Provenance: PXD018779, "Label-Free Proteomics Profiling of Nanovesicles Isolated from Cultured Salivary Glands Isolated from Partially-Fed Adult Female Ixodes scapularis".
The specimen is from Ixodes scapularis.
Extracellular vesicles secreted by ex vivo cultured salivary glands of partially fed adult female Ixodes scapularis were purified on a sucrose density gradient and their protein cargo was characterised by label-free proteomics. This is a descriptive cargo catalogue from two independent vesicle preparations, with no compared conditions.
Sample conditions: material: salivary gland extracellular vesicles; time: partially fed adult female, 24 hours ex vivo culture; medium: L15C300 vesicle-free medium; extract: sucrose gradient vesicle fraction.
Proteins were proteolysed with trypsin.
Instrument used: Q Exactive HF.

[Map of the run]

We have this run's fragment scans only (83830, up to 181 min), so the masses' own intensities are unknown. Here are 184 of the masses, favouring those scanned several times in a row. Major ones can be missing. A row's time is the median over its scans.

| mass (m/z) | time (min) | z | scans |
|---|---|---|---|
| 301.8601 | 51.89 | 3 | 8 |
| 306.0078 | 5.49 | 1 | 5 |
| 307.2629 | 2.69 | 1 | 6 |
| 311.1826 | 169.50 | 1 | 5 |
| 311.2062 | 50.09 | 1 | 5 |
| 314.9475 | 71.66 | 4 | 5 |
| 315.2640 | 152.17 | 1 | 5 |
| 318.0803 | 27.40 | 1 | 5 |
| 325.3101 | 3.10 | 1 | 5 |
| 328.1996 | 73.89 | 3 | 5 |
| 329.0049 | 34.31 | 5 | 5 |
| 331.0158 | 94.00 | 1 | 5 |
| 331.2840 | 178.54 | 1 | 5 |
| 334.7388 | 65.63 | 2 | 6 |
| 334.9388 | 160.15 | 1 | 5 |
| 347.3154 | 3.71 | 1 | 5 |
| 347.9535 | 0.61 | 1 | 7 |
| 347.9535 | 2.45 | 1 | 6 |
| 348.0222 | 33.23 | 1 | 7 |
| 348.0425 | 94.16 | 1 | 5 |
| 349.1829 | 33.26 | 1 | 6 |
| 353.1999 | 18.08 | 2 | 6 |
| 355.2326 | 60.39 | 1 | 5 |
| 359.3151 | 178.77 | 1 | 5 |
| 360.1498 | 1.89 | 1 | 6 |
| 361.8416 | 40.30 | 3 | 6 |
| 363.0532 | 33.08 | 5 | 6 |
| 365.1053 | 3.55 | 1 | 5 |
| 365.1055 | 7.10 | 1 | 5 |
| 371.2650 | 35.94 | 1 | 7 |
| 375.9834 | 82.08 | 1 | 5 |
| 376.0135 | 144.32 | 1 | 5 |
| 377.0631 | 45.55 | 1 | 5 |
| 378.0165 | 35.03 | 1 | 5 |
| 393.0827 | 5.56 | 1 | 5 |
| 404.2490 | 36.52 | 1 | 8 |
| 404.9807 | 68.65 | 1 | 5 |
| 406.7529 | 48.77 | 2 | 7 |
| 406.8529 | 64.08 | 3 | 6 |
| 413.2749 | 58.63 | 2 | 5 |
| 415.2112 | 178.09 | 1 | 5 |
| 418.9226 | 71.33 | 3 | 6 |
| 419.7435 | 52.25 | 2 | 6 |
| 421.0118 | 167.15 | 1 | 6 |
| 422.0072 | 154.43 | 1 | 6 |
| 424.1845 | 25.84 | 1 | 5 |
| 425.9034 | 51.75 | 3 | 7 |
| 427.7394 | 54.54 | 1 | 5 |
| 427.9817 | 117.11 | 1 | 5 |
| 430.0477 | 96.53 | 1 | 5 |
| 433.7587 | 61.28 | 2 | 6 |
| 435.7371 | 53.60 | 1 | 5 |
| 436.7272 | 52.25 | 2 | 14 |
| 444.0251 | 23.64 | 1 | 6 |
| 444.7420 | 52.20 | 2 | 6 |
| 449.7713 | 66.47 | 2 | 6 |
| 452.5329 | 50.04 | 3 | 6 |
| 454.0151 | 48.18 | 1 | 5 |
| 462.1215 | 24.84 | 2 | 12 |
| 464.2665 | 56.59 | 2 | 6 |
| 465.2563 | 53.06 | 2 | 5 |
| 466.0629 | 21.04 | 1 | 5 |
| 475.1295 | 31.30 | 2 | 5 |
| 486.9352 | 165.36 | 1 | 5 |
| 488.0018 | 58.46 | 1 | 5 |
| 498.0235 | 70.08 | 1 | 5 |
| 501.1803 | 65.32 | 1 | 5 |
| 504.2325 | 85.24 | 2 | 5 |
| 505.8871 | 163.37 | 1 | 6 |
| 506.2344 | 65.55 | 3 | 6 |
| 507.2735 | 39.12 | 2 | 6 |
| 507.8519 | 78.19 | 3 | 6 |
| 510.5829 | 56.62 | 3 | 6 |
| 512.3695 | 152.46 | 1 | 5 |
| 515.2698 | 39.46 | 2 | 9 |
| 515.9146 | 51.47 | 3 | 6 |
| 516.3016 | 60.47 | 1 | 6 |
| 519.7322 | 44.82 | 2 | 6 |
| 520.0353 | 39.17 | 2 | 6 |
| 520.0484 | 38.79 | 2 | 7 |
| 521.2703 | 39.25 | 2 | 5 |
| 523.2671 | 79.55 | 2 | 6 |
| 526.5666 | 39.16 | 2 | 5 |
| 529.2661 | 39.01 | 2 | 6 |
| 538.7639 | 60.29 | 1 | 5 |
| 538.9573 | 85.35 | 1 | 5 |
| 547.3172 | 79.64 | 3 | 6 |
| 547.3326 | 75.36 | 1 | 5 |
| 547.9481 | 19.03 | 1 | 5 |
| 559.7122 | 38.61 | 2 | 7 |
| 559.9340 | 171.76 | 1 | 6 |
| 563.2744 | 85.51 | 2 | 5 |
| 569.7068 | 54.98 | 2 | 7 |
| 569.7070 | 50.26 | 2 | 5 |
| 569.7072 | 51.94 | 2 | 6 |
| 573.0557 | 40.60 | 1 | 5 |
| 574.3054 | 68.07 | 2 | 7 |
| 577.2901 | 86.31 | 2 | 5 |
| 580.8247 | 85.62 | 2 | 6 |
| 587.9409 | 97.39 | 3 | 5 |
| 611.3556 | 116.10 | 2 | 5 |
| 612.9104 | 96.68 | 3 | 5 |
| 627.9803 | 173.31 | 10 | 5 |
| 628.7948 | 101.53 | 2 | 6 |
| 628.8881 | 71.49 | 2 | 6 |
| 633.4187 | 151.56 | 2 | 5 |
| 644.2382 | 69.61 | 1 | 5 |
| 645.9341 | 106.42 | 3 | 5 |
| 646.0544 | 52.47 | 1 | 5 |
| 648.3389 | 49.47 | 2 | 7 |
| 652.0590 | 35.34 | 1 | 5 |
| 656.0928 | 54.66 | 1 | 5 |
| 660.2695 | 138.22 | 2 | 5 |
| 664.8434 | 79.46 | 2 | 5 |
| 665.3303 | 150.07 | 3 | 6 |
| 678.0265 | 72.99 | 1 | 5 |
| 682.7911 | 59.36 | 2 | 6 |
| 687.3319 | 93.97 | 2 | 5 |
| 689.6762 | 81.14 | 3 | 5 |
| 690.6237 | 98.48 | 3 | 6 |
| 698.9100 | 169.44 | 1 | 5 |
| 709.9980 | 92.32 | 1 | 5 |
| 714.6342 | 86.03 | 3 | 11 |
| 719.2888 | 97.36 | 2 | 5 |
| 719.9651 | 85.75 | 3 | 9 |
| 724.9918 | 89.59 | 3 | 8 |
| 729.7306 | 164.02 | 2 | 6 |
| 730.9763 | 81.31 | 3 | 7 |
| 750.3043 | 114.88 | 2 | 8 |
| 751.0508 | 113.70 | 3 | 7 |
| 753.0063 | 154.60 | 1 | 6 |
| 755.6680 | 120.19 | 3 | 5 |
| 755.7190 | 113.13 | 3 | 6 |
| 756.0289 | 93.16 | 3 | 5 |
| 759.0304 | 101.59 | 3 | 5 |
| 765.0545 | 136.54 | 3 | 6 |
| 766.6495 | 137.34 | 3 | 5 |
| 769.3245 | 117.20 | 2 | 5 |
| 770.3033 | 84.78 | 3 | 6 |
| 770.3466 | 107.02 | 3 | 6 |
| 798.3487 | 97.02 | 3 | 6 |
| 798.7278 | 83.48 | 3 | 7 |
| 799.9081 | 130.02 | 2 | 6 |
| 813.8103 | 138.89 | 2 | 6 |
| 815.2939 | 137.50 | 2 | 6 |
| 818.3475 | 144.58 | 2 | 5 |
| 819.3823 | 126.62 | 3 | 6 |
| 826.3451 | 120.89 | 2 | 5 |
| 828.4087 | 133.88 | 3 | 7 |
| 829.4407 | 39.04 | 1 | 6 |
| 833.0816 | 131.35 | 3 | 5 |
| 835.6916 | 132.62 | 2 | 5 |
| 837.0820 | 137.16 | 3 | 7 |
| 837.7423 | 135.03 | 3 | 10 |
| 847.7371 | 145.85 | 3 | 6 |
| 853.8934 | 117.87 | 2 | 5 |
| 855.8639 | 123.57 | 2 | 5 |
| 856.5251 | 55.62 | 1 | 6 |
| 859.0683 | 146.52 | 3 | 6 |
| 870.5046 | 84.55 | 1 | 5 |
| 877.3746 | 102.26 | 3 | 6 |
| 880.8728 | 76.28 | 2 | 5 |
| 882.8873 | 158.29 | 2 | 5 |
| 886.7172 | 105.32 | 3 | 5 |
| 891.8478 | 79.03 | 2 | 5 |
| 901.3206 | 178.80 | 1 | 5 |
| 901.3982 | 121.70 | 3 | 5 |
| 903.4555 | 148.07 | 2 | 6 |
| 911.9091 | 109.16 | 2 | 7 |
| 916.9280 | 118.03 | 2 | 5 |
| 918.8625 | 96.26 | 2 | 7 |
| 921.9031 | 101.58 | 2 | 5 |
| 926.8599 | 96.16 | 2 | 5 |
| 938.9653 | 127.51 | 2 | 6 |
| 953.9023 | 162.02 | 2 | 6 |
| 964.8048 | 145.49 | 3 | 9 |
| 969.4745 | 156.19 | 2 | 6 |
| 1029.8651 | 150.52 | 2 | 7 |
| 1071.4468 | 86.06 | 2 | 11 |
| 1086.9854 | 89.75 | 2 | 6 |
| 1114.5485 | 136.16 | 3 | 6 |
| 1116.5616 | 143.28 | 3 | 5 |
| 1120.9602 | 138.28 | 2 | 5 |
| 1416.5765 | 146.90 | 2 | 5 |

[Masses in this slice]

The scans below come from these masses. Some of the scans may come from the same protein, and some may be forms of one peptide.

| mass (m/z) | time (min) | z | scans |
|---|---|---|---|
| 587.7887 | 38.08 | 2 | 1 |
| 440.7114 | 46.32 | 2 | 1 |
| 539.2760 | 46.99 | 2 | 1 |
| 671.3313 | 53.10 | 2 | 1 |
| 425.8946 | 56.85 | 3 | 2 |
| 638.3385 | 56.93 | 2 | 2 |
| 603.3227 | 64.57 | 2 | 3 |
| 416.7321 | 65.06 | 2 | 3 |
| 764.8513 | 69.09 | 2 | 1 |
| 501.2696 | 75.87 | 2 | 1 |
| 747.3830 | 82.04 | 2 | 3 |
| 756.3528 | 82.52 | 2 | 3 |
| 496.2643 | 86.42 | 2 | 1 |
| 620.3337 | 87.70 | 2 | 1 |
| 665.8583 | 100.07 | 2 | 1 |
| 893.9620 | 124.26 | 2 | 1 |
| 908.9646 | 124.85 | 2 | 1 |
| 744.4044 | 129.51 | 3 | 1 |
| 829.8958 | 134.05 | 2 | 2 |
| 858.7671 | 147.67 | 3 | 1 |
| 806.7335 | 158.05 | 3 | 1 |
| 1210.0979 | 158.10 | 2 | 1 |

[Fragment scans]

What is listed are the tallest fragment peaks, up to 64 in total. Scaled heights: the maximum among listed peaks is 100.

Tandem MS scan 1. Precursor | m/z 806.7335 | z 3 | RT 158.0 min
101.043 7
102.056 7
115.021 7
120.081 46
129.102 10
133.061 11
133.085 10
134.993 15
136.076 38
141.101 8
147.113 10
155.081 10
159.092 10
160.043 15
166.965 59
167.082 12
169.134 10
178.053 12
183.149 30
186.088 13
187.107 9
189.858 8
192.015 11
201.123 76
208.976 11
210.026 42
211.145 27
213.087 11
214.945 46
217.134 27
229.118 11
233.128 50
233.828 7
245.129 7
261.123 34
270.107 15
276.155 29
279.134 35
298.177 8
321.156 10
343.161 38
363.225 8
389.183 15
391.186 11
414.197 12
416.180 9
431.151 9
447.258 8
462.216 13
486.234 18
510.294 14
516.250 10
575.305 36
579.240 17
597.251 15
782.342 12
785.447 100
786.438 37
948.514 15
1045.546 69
Peptide call: DINAFGELPDGPFPYPIIADEK
Match probability: 99%
Source protein: Putative glutathione peroxidase (A0A4D5RFW4)
Ion assignments: 147.11 is y(1); 276.16 is y(2); 391.19 is y(3); 462.22 is y(4); 575.31 is y(5); 785.45 is y(7); 948.51 is y(8); 1045.55 is y(9); 229.12 is b(2); 343.16 is b(3); 414.20 is b(4); 129.10 is y(1)-18; 201.12 is a(2); 270.11 is int PDG; 510.29 is int PIIAD; 102.06 is imm E; 120.08 is imm F; 136.08 is imm Y

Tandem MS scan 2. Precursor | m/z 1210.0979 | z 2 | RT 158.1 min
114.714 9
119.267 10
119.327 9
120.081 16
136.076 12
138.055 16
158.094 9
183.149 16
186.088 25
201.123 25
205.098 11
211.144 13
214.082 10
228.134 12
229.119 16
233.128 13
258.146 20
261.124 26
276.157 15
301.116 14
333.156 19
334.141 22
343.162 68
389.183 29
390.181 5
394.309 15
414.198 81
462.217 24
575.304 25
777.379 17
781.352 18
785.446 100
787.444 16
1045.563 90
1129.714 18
Peptide call: DINAFGELPDGPFPYPIIADEK as its M+1 isotope
Match probability: 90%
Source protein: Putative glutathione peroxidase (A0A4D5RFW4)
Ion assignments: 276.16 is y(2); 462.22 is y(4); 575.30 is y(5); 785.45 is y(7); 1045.56 is y(9); 229.12 is b(2); 343.16 is b(3); 414.20 is b(4); 258.15 is y(2)-18; 201.12 is a(2); 158.09 is int NA-28; 183.15 is int LP-28; 186.09 is int NA; 205.10 is int FG; 211.14 is int LP; 228.13 is int IN; 233.13 is int PY-28; 261.12 is int PY; 333.16 is int NAF; 334.14 is int FGE; 390.18 is int NAFG; 120.08 is imm F; 136.08 is imm Y

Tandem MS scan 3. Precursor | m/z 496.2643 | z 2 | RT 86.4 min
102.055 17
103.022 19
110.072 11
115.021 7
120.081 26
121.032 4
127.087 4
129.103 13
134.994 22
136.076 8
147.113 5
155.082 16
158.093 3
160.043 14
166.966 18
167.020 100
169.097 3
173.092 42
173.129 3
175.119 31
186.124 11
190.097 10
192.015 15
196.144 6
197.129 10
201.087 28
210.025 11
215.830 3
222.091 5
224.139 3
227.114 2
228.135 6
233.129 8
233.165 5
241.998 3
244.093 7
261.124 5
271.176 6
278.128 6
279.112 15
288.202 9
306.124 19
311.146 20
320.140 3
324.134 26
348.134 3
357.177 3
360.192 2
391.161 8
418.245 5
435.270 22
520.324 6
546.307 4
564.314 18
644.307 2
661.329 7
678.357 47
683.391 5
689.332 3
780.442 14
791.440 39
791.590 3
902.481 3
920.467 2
Peptide call: AELNEFLR
Match probability: 99%
Source protein: Putative 40s ribosomal protein s3 (A0A4D5RY79)
Ion assignments: 175.12 is y(1); 288.20 is y(2); 435.27 is y(3); 564.31 is y(4); 678.36 is y(5); 791.44 is y(6); 201.09 is b(2); 158.09 is y(1)-17; 271.18 is y(2)-17; 418.25 is y(3)-17; 546.31 is y(4)-18; 661.33 is y(5)-17; 173.09 is a(2); 357.18 is int ELN; 391.16 is int NEF; 102.06 is imm E; 120.08 is imm F

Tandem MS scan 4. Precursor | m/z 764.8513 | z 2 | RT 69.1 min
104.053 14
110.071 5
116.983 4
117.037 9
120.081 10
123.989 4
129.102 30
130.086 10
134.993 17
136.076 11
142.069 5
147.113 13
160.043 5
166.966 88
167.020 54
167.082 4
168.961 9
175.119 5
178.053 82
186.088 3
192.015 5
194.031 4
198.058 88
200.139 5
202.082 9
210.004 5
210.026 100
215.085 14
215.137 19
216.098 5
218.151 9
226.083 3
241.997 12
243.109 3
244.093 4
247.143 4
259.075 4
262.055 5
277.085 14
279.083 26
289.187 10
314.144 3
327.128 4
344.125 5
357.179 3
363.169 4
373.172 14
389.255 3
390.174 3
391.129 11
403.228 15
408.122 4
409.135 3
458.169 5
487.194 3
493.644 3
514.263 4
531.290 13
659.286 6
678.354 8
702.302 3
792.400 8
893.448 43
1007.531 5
Peptide call: MM[+15.9949]ENITNFQNAAK as its M+1 isotope
Match probability: 55%
Lower-ranked matches: M[+15.9949]MENITNFQNAAK as its M+1 isotope (confidence 40%)
Source protein: Putative muscle-specific protein 20-like isoform x2 (A0A4D5RXE5)
Ion assignments (first sequence): 147.11 is y(1); 218.15 is y(2); 289.19 is y(3); 403.23 is y(4); 531.29 is y(5); 678.35 is y(6); 792.40 is y(7); 893.45 is y(8); 279.08 is b(2); 408.12 is b(3); 129.10 is y(1)-18; 130.09 is y(1)-17; 200.14 is y(2)-18; 514.26 is y(5)-17; 215.09 is b(2)-64; 344.13 is b(3)-64; 458.17 is b(4)-64; 314.14 is int QNA; 357.18 is int ENI; 363.17 is int TNF; 391.13 is int M[+15.9949]EN; 104.05 is imm M; 120.08 is imm F

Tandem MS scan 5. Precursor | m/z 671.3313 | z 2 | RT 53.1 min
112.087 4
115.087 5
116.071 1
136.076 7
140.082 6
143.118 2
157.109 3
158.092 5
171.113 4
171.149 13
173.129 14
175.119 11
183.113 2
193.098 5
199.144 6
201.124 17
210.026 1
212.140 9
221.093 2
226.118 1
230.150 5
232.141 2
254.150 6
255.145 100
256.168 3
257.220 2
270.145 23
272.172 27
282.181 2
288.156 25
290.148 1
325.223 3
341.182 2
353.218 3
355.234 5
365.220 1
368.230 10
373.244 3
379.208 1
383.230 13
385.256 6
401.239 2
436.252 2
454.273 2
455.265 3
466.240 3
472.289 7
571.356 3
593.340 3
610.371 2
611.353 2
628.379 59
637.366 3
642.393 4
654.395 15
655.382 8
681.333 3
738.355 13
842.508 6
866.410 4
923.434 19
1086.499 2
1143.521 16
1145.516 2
Peptide call: VVGYGQGSQSFGR
Match probability: 99%
Source protein: Secreted salivary gland peptide, putative (IscW_ISCW000525, B7P261)
Ion assignments: 175.12 is y(1); 232.14 is y(2); 379.21 is y(3); 466.24 is y(4); 681.33 is y(6); 738.36 is y(7); 866.41 is y(8); 923.43 is y(9); 1086.50 is y(10); 1143.52 is y(11); 199.14 is b(2); 256.17 is b(3); 157.11 is y(1)-18; 158.09 is y(1)-17; 171.15 is a(2); 112.09 is imm R-17; 136.08 is imm Y

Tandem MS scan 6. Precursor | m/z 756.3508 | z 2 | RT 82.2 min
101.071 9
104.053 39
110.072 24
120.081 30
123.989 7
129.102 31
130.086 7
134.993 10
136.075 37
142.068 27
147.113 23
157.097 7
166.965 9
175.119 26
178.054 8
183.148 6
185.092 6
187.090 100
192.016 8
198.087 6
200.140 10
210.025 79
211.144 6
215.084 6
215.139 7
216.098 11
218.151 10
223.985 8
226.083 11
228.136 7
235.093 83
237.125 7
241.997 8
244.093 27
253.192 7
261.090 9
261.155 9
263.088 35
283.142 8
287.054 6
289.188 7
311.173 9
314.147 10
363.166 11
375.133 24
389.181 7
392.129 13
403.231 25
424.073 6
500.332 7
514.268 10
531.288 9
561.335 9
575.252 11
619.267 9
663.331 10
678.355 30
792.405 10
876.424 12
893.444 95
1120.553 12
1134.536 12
Peptide call: MMENITNFQNAAK
Match probability: 99%
Source protein: Putative muscle-specific protein 20-like isoform x2 (A0A4D5RXE5)
Ion assignments: 147.11 is y(1); 218.15 is y(2); 289.19 is y(3); 403.23 is y(4); 531.29 is y(5); 678.36 is y(6); 792.41 is y(7); 893.44 is y(8); 263.09 is b(2); 392.13 is b(3); 619.27 is b(5); 129.10 is y(1)-18; 130.09 is y(1)-17; 200.14 is y(2)-18; 514.27 is y(5)-17; 876.42 is y(8)-17; 235.09 is a(2); 198.09 is int TN-18; 215.14 is int IT; 216.10 is int TN; 226.08 is int EN-18; 228.14 is int NI; 244.09 is int EN; 261.09 is int ME; 314.15 is int QNA; 363.17 is int TNF; 375.13 is int MEN; 101.07 is imm Q; 104.05 is imm M; 120.08 is imm F

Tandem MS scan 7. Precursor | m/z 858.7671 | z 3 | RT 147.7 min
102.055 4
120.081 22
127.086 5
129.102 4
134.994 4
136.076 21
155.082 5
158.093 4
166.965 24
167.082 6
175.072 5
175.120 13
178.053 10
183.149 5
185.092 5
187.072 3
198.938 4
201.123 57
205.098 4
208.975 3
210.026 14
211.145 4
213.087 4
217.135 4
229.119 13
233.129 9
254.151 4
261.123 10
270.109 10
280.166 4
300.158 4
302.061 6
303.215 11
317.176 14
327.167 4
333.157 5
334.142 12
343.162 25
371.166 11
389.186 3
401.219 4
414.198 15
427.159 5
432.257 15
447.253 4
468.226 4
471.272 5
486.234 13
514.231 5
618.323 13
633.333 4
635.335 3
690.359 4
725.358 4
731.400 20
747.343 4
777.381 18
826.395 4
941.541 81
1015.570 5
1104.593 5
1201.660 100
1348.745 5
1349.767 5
Against scan 1, this peptide measures about 156.10 Da heavier. Recurring here: that scan's b(2), b(3) and b(4). Moved by the same mass: scan 1's y(1) to 303.22 (y(2) here), y(2) to 432.26 (y(3) here), y(4) to 618.32 (y(5) here), y(5) to 731.40 (y(6) here), y(7) to 941.54 (y(8) here).
Peptide call: DINAFGELPDGPFPYPIIADEKR
Match probability: 99%
Source protein: Putative glutathione peroxidase (A0A4D5RFW4)
Ion assignments: 175.12 is y(1); 303.22 is y(2); 432.26 is y(3); 618.32 is y(5); 731.40 is y(6); 941.54 is y(8); 471.27 is y(8)^2+; 1104.59 is y(9); 1201.66 is y(10); 1348.75 is y(11); 229.12 is b(2); 343.16 is b(3); 414.20 is b(4); 747.34 is b(7); 158.09 is y(1)-17; 201.12 is a(2); 127.09 is int GP-28; 155.08 is int GP; 183.15 is int LP-28; 185.09 is int PD-28; 187.07 is int GE; 205.10 is int FG; 211.15 is int LP; 213.09 is int PD; 233.13 is int PY-28; 261.12 is int PY; 270.11 is int PDG; 300.16 is int GEL; 333.16 is int NAF; 334.14 is int FGE; 514.23 is int PDGPF; 102.06 is imm E; 120.08 is imm F; 136.08 is imm Y

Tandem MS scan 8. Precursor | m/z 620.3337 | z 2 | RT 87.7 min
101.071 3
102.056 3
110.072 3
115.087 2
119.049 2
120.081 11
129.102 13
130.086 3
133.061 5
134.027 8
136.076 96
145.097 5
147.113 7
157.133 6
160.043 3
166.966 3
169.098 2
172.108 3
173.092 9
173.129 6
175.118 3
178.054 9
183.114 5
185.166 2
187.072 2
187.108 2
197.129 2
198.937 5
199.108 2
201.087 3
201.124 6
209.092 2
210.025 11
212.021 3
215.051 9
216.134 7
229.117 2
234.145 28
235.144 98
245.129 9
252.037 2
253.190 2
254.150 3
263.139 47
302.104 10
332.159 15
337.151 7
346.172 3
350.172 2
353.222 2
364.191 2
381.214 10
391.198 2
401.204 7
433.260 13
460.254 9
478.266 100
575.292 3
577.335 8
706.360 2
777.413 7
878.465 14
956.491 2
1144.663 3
Peptide call: VYVTAEVPFSK
Match probability: 99%
Source protein: Large ribosomal subunit protein eL22 (8037696, Q4PMA6)
Ion assignments: 147.11 is y(1); 234.15 is y(2); 381.21 is y(3); 478.27 is y(4); 577.34 is y(5); 777.41 is y(7); 878.47 is y(8); 263.14 is b(2); 129.10 is y(1)-18; 130.09 is y(1)-17; 216.13 is y(2)-18; 364.19 is y(3)-17; 460.25 is y(4)-18; 245.13 is b(2)-18; 235.14 is a(2); 145.10 is int TA-28; 173.09 is int TA; 173.13 is int VT-28; 183.11 is int VT-18; 197.13 is int VP; 201.09 is int AE; 201.12 is int VT; 229.12 is int EV; 332.16 is int PFS; 401.20 is int VTAE; 102.06 is imm E; 120.08 is imm F; 136.08 is imm Y

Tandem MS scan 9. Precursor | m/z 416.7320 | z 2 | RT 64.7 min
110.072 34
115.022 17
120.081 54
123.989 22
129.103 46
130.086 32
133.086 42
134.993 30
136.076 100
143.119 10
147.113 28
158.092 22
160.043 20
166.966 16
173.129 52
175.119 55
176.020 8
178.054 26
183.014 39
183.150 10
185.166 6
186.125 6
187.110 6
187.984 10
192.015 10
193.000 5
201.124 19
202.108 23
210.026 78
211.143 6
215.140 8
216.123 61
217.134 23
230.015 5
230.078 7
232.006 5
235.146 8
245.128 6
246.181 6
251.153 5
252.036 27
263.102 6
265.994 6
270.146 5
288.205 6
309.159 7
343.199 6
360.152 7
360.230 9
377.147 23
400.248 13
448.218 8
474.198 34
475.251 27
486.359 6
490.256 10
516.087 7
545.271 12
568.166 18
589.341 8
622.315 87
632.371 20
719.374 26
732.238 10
Peptide call: LPFDNVK
Match probability: 99%
Source protein: Putative autophagy-related protein 27 (A0A4D5RM95)
Ion assignments: 147.11 is y(1); 246.18 is y(2); 360.23 is y(3); 475.25 is y(4); 622.32 is y(5); 719.37 is y(6); 211.14 is b(2); 129.10 is y(1)-18; 130.09 is y(1)-17; 343.20 is y(3)-17; 183.15 is a(2); 377.15 is int FDN; 474.20 is int PFDN; 120.08 is imm F

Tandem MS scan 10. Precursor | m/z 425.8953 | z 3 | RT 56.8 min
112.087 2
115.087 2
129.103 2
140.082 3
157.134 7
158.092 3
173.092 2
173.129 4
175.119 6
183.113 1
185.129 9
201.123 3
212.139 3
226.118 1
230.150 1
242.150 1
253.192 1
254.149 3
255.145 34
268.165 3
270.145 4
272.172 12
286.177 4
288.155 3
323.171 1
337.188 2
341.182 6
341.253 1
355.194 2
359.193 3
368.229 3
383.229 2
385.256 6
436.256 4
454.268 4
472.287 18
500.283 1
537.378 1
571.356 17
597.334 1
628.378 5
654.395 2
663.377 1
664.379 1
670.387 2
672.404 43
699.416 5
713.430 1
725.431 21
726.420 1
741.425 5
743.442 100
Peptide call: GPAYGLSAQVANK
Match probability: 60%
Lower-ranked matches: ATLNGTIGSSTPR as its M+1 isotope (confidence 10%); none of these (confidence 30%)
Source protein: Putative muscle-specific protein 20-like isoform x2 (A0A4D5RXE5), if the peptide is right
Ion assignments (first sequence): 359.19 is y(7)^2+; 226.12 is b(3); 129.10 is y(1)-18

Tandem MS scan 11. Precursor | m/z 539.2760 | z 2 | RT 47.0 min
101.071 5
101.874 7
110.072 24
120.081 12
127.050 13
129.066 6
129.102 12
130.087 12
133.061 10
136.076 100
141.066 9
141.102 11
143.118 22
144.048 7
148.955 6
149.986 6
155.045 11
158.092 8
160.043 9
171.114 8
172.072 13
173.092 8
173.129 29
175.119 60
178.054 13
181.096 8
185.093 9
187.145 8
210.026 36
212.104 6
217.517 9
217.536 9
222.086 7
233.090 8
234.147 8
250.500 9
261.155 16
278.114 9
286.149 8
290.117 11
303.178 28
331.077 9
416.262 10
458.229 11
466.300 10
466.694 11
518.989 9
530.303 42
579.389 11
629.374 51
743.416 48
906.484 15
Peptide call: GNYNVNLGAR
Match probability: 99%
Source protein: Secreted salivary gland peptide, putative (IscW_ISCW000525, B7P261)
Ion assignments: 175.12 is y(1); 303.18 is y(3); 416.26 is y(4); 530.30 is y(5); 629.37 is y(6); 743.42 is y(7); 906.48 is y(8); 172.07 is b(2); 158.09 is y(1)-17; 286.15 is y(3)-17; 155.05 is b(2)-17; 101.07 is int GA-28; 129.07 is int GA; 143.12 is int LG-28; 171.11 is int LG; 278.11 is int NY; 136.08 is imm Y

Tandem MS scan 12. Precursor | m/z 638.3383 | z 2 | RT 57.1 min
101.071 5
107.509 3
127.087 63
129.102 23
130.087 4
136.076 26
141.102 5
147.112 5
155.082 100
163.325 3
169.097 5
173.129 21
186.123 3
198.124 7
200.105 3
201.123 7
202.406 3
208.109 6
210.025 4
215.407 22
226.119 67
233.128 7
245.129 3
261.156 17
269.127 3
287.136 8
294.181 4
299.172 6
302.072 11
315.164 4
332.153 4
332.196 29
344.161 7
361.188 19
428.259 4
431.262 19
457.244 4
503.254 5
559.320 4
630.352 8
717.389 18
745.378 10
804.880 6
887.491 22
Peptide call: GPAYGLSAQVANK
Match probability: 99%
Source protein: Putative muscle-specific protein 20-like isoform x2 (A0A4D5RXE5)
Ion assignments: 147.11 is y(1); 261.16 is y(2); 332.20 is y(3); 431.26 is y(4); 559.32 is y(5); 630.35 is y(6); 717.39 is y(7); 887.49 is y(9); 155.08 is b(2); 226.12 is b(3); 129.10 is y(1)-18; 130.09 is y(1)-17; 315.16 is y(3)-17; 208.11 is b(3)-18; 127.09 is a(2); 198.12 is a(3); 141.10 is int PA-28; 169.10 is int PA; 173.13 is int LS-28; 201.12 is int LS; 269.13 is int SAQ-18; 287.14 is int SAQ; 299.17 is int AQV; 101.07 is imm Q; 136.08 is imm Y

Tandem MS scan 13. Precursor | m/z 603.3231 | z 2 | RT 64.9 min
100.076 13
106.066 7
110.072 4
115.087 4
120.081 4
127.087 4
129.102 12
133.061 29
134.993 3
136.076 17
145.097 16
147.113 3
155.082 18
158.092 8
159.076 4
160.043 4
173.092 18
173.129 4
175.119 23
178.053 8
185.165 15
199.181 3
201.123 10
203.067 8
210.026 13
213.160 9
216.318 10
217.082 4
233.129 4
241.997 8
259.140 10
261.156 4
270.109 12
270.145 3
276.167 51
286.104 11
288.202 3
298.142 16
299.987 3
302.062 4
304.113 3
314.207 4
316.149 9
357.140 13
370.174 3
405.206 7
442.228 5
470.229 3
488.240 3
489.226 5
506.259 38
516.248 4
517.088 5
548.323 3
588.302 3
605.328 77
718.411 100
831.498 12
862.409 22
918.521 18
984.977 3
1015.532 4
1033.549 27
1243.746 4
Peptide call: ATDSLLVTETR
Match probability: 99%
Source protein: Putative glutathione peroxidase (A0A4D5RFW4)
Ion assignments: 175.12 is y(1); 276.17 is y(2); 405.21 is y(3); 506.26 is y(4); 605.33 is y(5); 718.41 is y(6); 831.50 is y(7); 918.52 is y(8); 1033.55 is y(9); 173.09 is b(2); 488.24 is b(5); 158.09 is y(1)-17; 259.14 is y(2)-17; 489.23 is y(4)-17; 588.30 is y(5)-17; 1015.53 is y(9)-18; 155.08 is b(2)-18; 270.11 is b(3)-18; 357.14 is b(4)-18; 470.23 is b(5)-18; 145.10 is a(2); 173.13 is int SL-28; 185.17 is int LV-28; 201.12 is int SL; 203.07 is int DS; 213.16 is int LV; 217.08 is int TD; 286.10 is int TDS-18; 298.14 is int DSL-18; 304.11 is int TDS; 314.21 is int SLL; 316.15 is int DSL

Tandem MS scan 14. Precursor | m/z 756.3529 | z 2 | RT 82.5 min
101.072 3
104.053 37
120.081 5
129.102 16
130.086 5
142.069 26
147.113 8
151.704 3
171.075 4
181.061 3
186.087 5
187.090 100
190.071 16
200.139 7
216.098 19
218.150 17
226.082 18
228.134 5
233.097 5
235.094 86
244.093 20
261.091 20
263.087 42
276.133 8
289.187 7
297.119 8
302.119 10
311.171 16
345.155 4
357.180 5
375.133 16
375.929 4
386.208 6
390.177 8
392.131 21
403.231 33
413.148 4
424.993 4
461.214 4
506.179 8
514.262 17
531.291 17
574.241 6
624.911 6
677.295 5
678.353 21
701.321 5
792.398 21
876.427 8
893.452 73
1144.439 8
The same precursor as scan 6 and at about the same time. The peaks in common include scan 6's y(1), y(2), y(3), y(4), y(5), y(6), y(7) and y(8).
Peptide call: MMENITNFQNAAK
Match probability: 99%
Source protein: Putative muscle-specific protein 20-like isoform x2 (A0A4D5RXE5)
Ion assignments: 147.11 is y(1); 218.15 is y(2); 289.19 is y(3); 403.23 is y(4); 531.29 is y(5); 678.35 is y(6); 792.40 is y(7); 893.45 is y(8); 263.09 is b(2); 392.13 is b(3); 506.18 is b(4); 129.10 is y(1)-18; 130.09 is y(1)-17; 200.14 is y(2)-18; 386.21 is y(4)-17; 514.26 is y(5)-17; 876.43 is y(8)-17; 235.09 is a(2); 186.09 is int NA; 216.10 is int TN; 226.08 is int EN-18; 228.13 is int NI; 233.10 is int ME-28; 244.09 is int EN; 261.09 is int ME; 276.13 is int FQ; 357.18 is int ENI; 375.13 is int MEN; 390.18 is int NFQ; 461.21 is int FQNA; 101.07 is imm Q; 104.05 is imm M; 120.08 is imm F

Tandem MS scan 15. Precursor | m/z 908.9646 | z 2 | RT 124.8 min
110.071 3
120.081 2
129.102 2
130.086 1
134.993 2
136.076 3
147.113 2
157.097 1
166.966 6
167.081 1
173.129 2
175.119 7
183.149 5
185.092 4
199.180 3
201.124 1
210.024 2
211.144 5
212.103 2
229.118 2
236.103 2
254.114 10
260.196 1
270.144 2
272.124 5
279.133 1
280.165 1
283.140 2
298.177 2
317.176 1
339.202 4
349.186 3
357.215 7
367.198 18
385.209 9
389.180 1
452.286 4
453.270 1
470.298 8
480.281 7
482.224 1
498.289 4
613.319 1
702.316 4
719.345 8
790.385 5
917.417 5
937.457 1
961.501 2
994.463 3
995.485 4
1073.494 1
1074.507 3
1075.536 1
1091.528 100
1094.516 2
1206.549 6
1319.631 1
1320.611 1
Peptide call: LPSSIIDPGFAPNAFDR
Match probability: 99%
Source protein: Putative conserved secreted protein (A0A4D5RMJ3)
Ion assignments: 175.12 is y(1); 719.35 is y(6); 790.39 is y(7); 937.46 is y(8); 994.46 is y(9); 1091.53 is y(10); 1206.55 is y(11); 1319.63 is y(12); 211.14 is b(2); 298.18 is b(3); 385.21 is b(4); 498.29 is b(5); 702.32 is y(6)-17; 1074.51 is y(10)-17; 280.17 is b(3)-18; 367.20 is b(4)-18; 480.28 is b(5)-18; 183.15 is a(2); 357.22 is a(4); 470.30 is a(5); 157.10 is int PS-28; 167.08 is int PS-18; 173.13 is int SI-28; 185.09 is int PS; 201.12 is int SI; 212.10 is int PN; 229.12 is int ID; 254.11 is int PSS-18; 272.12 is int PSS; 283.14 is int APN; 613.32 is int PSSIID; 120.08 is imm F

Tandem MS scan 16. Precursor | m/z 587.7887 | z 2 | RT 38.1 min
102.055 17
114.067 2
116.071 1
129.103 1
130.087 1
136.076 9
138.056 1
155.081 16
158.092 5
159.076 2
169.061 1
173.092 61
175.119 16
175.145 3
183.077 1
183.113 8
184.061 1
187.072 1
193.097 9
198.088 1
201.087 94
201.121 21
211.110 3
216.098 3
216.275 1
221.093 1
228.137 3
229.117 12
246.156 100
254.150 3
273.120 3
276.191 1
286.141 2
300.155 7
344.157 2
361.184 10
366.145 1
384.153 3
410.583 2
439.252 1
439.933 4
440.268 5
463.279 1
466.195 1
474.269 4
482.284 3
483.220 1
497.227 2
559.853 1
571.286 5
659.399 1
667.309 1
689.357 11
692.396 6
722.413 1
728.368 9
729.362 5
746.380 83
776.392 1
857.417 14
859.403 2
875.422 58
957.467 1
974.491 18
Peptide call: AEVEGTNLDAR
Match probability: 99%
Source protein: Putative conserved secreted protein (A0A4D5RMJ3)
Ion assignments: 175.12 is y(1); 246.16 is y(2); 361.18 is y(3); 474.27 is y(4); 689.36 is y(6); 746.38 is y(7); 875.42 is y(8); 974.49 is y(9); 201.09 is b(2); 300.16 is b(3); 158.09 is y(1)-17; 344.16 is y(3)-17; 571.29 is y(5)-17; 728.37 is y(7)-18; 857.42 is y(8)-18; 957.47 is y(9)-17; 183.08 is b(2)-18; 173.09 is a(2); 159.08 is int GT; 169.06 is int EG-18; 187.07 is int EG; 198.09 is int TN-18; 201.12 is int EV-28; 211.11 is int EV-18; 216.10 is int TN; 229.12 is int EV; 273.12 is int GTN; 286.14 is int VEG; 102.06 is imm E

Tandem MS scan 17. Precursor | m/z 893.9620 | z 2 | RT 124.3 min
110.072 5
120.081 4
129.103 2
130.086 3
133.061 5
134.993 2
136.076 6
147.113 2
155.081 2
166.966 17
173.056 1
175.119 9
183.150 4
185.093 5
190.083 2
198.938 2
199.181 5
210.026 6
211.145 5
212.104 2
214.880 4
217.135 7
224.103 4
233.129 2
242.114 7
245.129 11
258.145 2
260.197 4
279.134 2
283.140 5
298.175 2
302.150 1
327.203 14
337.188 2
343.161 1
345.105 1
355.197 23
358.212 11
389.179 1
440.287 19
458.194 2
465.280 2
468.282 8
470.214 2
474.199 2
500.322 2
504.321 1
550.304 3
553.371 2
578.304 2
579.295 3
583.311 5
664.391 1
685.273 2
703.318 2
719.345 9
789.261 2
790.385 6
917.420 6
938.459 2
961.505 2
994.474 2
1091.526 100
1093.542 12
Peptide call: LPSGIIDPGFAPNAFDR
Match probability: 98%
Source protein: a variant or close relative of Putative conserved secreted protein (A0A4D5RMJ3)
Ion assignments: 175.12 is y(1); 719.35 is y(6); 790.39 is y(7); 994.47 is y(9); 1091.53 is y(10); 211.15 is b(2); 298.18 is b(3); 355.20 is b(4); 468.28 is b(5); 337.19 is b(4)-18; 183.15 is a(2); 327.20 is a(4); 440.29 is a(5); 155.08 is int PG; 185.09 is int PS; 212.10 is int PN; 224.10 is int PSG-18; 242.11 is int PSG; 258.15 is int SGI; 283.14 is int APN; 302.15 is int PGF; 583.31 is int PSGIID; 120.08 is imm F

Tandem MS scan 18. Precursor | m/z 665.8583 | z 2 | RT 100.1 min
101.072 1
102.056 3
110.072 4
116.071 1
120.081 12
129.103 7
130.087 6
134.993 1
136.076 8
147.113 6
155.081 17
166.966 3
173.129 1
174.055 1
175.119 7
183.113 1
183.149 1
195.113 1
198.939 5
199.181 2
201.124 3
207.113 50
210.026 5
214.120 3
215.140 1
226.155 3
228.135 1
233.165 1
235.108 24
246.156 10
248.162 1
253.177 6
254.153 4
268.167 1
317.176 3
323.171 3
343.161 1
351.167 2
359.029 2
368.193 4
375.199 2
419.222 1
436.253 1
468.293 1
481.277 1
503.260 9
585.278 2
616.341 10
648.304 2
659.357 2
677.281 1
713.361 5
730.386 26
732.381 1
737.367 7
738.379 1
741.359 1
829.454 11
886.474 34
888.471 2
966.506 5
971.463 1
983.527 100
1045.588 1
Peptide call: SFLPGVNLQEAR
Match probability: 99%
Source protein: glutathione transferase (A0A4D5S3X2)
Ion assignments: 175.12 is y(1); 246.16 is y(2); 375.20 is y(3); 503.26 is y(4); 616.34 is y(5); 730.39 is y(6); 829.45 is y(7); 886.47 is y(8); 983.53 is y(9); 235.11 is b(2); 713.36 is y(6)-17; 966.51 is y(9)-17; 207.11 is a(2); 155.08 is int PG; 214.12 is int VN; 228.14 is int NL; 268.17 is int LPG; 368.19 is int PGVN; 481.28 is int PGVNL; 101.07 is imm Q; 102.06 is imm E; 120.08 is imm F

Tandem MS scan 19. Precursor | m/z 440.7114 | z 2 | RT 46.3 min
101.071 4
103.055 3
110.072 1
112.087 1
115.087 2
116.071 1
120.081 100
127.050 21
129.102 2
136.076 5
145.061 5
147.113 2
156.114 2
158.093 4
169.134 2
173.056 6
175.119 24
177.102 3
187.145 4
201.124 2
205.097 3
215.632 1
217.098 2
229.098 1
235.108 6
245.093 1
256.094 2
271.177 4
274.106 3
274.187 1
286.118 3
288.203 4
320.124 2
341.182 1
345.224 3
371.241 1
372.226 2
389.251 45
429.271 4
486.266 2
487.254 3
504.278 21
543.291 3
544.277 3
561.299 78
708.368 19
Peptide call: GDFGDTLR
Match probability: 99%
Source protein: Putative muscle-specific protein 20-like isoform x2 (A0A4D5RXE5)
Ion assignments: 175.12 is y(1); 288.20 is y(2); 389.25 is y(3); 504.28 is y(4); 561.30 is y(5); 708.37 is y(6); 173.06 is b(2); 320.12 is b(3); 158.09 is y(1)-17; 271.18 is y(2)-17; 371.24 is y(3)-18; 372.23 is y(3)-17; 486.27 is y(4)-18; 487.25 is y(4)-17; 543.29 is y(5)-18; 544.28 is y(5)-17; 145.06 is a(2); 177.10 is int FG-28; 205.10 is int FG; 256.09 is int GDT-18; 274.11 is int GDT; 112.09 is imm R-17; 120.08 is imm F

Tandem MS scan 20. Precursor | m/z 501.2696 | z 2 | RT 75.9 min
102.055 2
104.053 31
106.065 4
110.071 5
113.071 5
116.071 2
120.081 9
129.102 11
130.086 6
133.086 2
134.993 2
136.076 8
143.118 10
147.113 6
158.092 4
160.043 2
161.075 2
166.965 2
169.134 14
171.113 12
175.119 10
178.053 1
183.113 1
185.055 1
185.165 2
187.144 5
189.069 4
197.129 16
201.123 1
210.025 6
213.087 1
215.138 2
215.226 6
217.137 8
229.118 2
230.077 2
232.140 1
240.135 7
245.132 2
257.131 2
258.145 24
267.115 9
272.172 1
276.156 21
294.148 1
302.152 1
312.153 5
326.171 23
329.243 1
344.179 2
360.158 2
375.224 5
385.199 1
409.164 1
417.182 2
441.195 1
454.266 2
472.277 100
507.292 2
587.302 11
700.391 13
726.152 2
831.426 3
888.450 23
Peptide call: LGMLDPVEK
Match probability: 99%
Source protein: Putative glutathione peroxidase (A0A4D5RFW4)
Ion assignments: 147.11 is y(1); 276.16 is y(2); 375.22 is y(3); 472.28 is y(4); 587.30 is y(5); 700.39 is y(6); 831.43 is y(7); 888.45 is y(8); 171.11 is b(2); 302.15 is b(3); 129.10 is y(1)-18; 130.09 is y(1)-17; 258.15 is y(2)-18; 454.27 is y(4)-18; 143.12 is a(2); 161.08 is int GM-28; 169.13 is int PV-28; 189.07 is int GM; 197.13 is int PV; 201.12 is int LD-28; 213.09 is int DP; 217.14 is int ML-28; 229.12 is int LD; 245.13 is int ML; 312.15 is int DPV; 326.17 is int LDP; 360.16 is int MLD; 417.18 is int GMLD; 441.20 is int DPVE; 102.06 is imm E; 104.05 is imm M

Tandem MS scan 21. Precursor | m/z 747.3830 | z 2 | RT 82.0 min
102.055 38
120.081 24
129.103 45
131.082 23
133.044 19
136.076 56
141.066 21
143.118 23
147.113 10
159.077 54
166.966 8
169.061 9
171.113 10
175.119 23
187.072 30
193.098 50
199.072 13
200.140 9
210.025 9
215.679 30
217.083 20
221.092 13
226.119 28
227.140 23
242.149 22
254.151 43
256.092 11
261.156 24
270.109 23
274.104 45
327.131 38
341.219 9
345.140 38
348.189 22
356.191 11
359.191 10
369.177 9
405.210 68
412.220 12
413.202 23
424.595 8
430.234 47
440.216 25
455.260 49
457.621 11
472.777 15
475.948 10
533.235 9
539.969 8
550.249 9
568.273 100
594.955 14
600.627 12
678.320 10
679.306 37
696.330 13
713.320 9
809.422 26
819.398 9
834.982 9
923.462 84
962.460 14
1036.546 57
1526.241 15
Peptide call: ASEGIINLQYGSNK
Match probability: 99%
Source protein: Putative muscle-specific protein 20-like isoform x2 (A0A4D5RXE5)
Ion assignments: 147.11 is y(1); 261.16 is y(2); 348.19 is y(3); 405.21 is y(4); 568.27 is y(5); 696.33 is y(6); 809.42 is y(7); 923.46 is y(8); 1036.55 is y(9); 159.08 is b(2); 345.14 is b(4); 129.10 is y(1)-18; 678.32 is y(6)-18; 679.31 is y(6)-17; 141.07 is b(2)-18; 270.11 is b(3)-18; 327.13 is b(4)-18; 440.22 is b(5)-18; 131.08 is a(2); 143.12 is int GI-28; 169.06 is int EG-18; 171.11 is int GI; 187.07 is int EG; 193.10 is int YG-28; 199.07 is int SE-18; 217.08 is int SE; 221.09 is int YG; 242.15 is int LQ; 256.09 is int SEG-18; 274.10 is int SEG; 341.22 is int IIN; 356.19 is int NLQ; 102.06 is imm E; 136.08 is imm Y

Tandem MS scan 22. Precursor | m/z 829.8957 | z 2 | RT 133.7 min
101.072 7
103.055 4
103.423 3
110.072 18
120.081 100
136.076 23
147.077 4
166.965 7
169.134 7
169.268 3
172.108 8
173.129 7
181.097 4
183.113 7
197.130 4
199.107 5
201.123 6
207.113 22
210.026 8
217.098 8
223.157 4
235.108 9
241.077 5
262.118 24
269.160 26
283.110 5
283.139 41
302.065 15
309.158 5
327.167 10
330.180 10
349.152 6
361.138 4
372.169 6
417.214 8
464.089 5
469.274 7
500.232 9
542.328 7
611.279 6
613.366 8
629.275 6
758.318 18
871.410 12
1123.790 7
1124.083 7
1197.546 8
Peptide call: LSFNPTQLEEQCHI
Match probability: 90%
Ion assignments: 269.16 is y(2); 372.17 is y(3); 500.23 is y(4); 629.28 is y(5); 758.32 is y(6); 871.41 is y(7); 1197.55 is y(10); 201.12 is b(2); 183.11 is b(2)-18; 330.18 is b(3)-18; 173.13 is a(2); 181.10 is int PT-18; 199.11 is int PT; 207.11 is int SF-28; 217.10 is int SF-18; 235.11 is int SF; 241.08 is int CH; 262.12 is int FN; 309.16 is int PTQ-18; 327.17 is int PTQ; 349.15 is int SFN; 101.07 is imm Q; 110.07 is imm H; 120.08 is imm F

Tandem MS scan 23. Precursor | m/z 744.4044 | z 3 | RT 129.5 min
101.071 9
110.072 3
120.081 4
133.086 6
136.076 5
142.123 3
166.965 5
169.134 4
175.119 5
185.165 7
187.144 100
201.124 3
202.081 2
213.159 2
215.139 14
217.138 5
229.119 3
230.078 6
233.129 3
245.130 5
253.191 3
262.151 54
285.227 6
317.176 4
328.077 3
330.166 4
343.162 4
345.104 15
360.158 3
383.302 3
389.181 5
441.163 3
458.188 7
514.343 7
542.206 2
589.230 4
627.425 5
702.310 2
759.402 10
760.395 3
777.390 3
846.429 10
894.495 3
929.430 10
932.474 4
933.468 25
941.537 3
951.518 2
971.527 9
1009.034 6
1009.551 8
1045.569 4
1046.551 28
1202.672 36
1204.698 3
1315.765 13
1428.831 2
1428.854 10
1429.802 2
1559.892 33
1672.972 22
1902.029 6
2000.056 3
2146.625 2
Peptide call: no reliable match

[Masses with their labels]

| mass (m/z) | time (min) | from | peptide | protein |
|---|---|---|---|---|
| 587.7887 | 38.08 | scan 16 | AEVEGTNLDAR | Putative conserved secreted protein (A0A4D5RMJ3) |
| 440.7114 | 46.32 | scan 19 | GDFGDTLR | Putative muscle-specific protein 20-like isoform x2 (A0A4D5RXE5) |
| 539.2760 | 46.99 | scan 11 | GNYNVNLGAR | Secreted salivary gland peptide, putative (B7P261) |
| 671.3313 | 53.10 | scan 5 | VVGYGQGSQSFGR | Secreted salivary gland peptide, putative (B7P261) |
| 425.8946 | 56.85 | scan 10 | GPAYGLSAQVANK (uncertain) | Putative muscle-specific protein 20-like isoform x2 (A0A4D5RXE5), if the peptide is right |
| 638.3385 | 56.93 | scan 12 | GPAYGLSAQVANK | Putative muscle-specific protein 20-like isoform x2 (A0A4D5RXE5) |
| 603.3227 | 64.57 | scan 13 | ATDSLLVTETR | Putative glutathione peroxidase (A0A4D5RFW4) |
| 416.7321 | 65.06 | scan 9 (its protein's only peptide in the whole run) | LPFDNVK | Putative autophagy-related protein 27 (A0A4D5RM95) (rests on one peptide) |
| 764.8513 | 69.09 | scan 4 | MM[+15.9949]ENITNFQNAAK as its M+1 isotope (site uncertain) | Putative muscle-specific protein 20-like isoform x2 (A0A4D5RXE5) |
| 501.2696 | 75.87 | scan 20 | LGMLDPVEK | Putative glutathione peroxidase (A0A4D5RFW4) |
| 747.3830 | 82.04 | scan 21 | ASEGIINLQYGSNK | Putative muscle-specific protein 20-like isoform x2 (A0A4D5RXE5) |
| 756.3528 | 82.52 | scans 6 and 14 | MMENITNFQNAAK | Putative muscle-specific protein 20-like isoform x2 (A0A4D5RXE5) |
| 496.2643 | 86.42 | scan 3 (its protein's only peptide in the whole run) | AELNEFLR | Putative 40s ribosomal protein s3 (A0A4D5RY79) (rests on one peptide) |
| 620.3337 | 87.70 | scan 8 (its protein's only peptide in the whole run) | VYVTAEVPFSK | Large ribosomal subunit protein eL22 (Q4PMA6) (rests on one peptide) |
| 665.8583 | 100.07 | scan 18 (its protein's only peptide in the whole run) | SFLPGVNLQEAR | glutathione transferase (A0A4D5S3X2) (rests on one peptide) |
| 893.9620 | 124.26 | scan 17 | LPSGIIDPGFAPNAFDR | a variant or close relative of Putative conserved secreted protein (A0A4D5RMJ3) |
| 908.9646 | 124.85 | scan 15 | LPSSIIDPGFAPNAFDR | Putative conserved secreted protein (A0A4D5RMJ3) |
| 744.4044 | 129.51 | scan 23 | not assigned | - |
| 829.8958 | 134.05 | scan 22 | LSFNPTQLEEQCHI | - |
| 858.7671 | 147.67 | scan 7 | DINAFGELPDGPFPYPIIADEKR | Putative glutathione peroxidase (A0A4D5RFW4) |
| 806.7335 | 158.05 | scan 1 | DINAFGELPDGPFPYPIIADEK | Putative glutathione peroxidase (A0A4D5RFW4) |
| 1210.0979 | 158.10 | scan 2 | DINAFGELPDGPFPYPIIADEK as its M+1 isotope | Putative glutathione peroxidase (A0A4D5RFW4) |

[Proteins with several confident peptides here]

- Scans 1, 2, 7, 13 and 20: 4 peptides of Putative glutathione peroxidase (A0A4D5RFW4). These scans cover residues 84-106, 112-120 and 161-171 of its 244 residues.
- Scans 4, 6, 12, 14, 19 and 21: 4 peptides of Putative muscle-specific protein 20-like isoform x2 (A0A4D5RXE5). These scans cover residues 29-41, 69-76, 105-117 and 182-195 of its 288 residues. Scan 10 may belong here too.
- Scans 5 and 11: 2 peptides of Secreted salivary gland peptide, putative (IscW_ISCW000525, B7P261). These scans cover residues 49-58 and 72-84 of its 110 residues.
- Scans 15, 16 and 17: 3 peptides of Putative conserved secreted protein (A0A4D5RMJ3) or of its close relatives.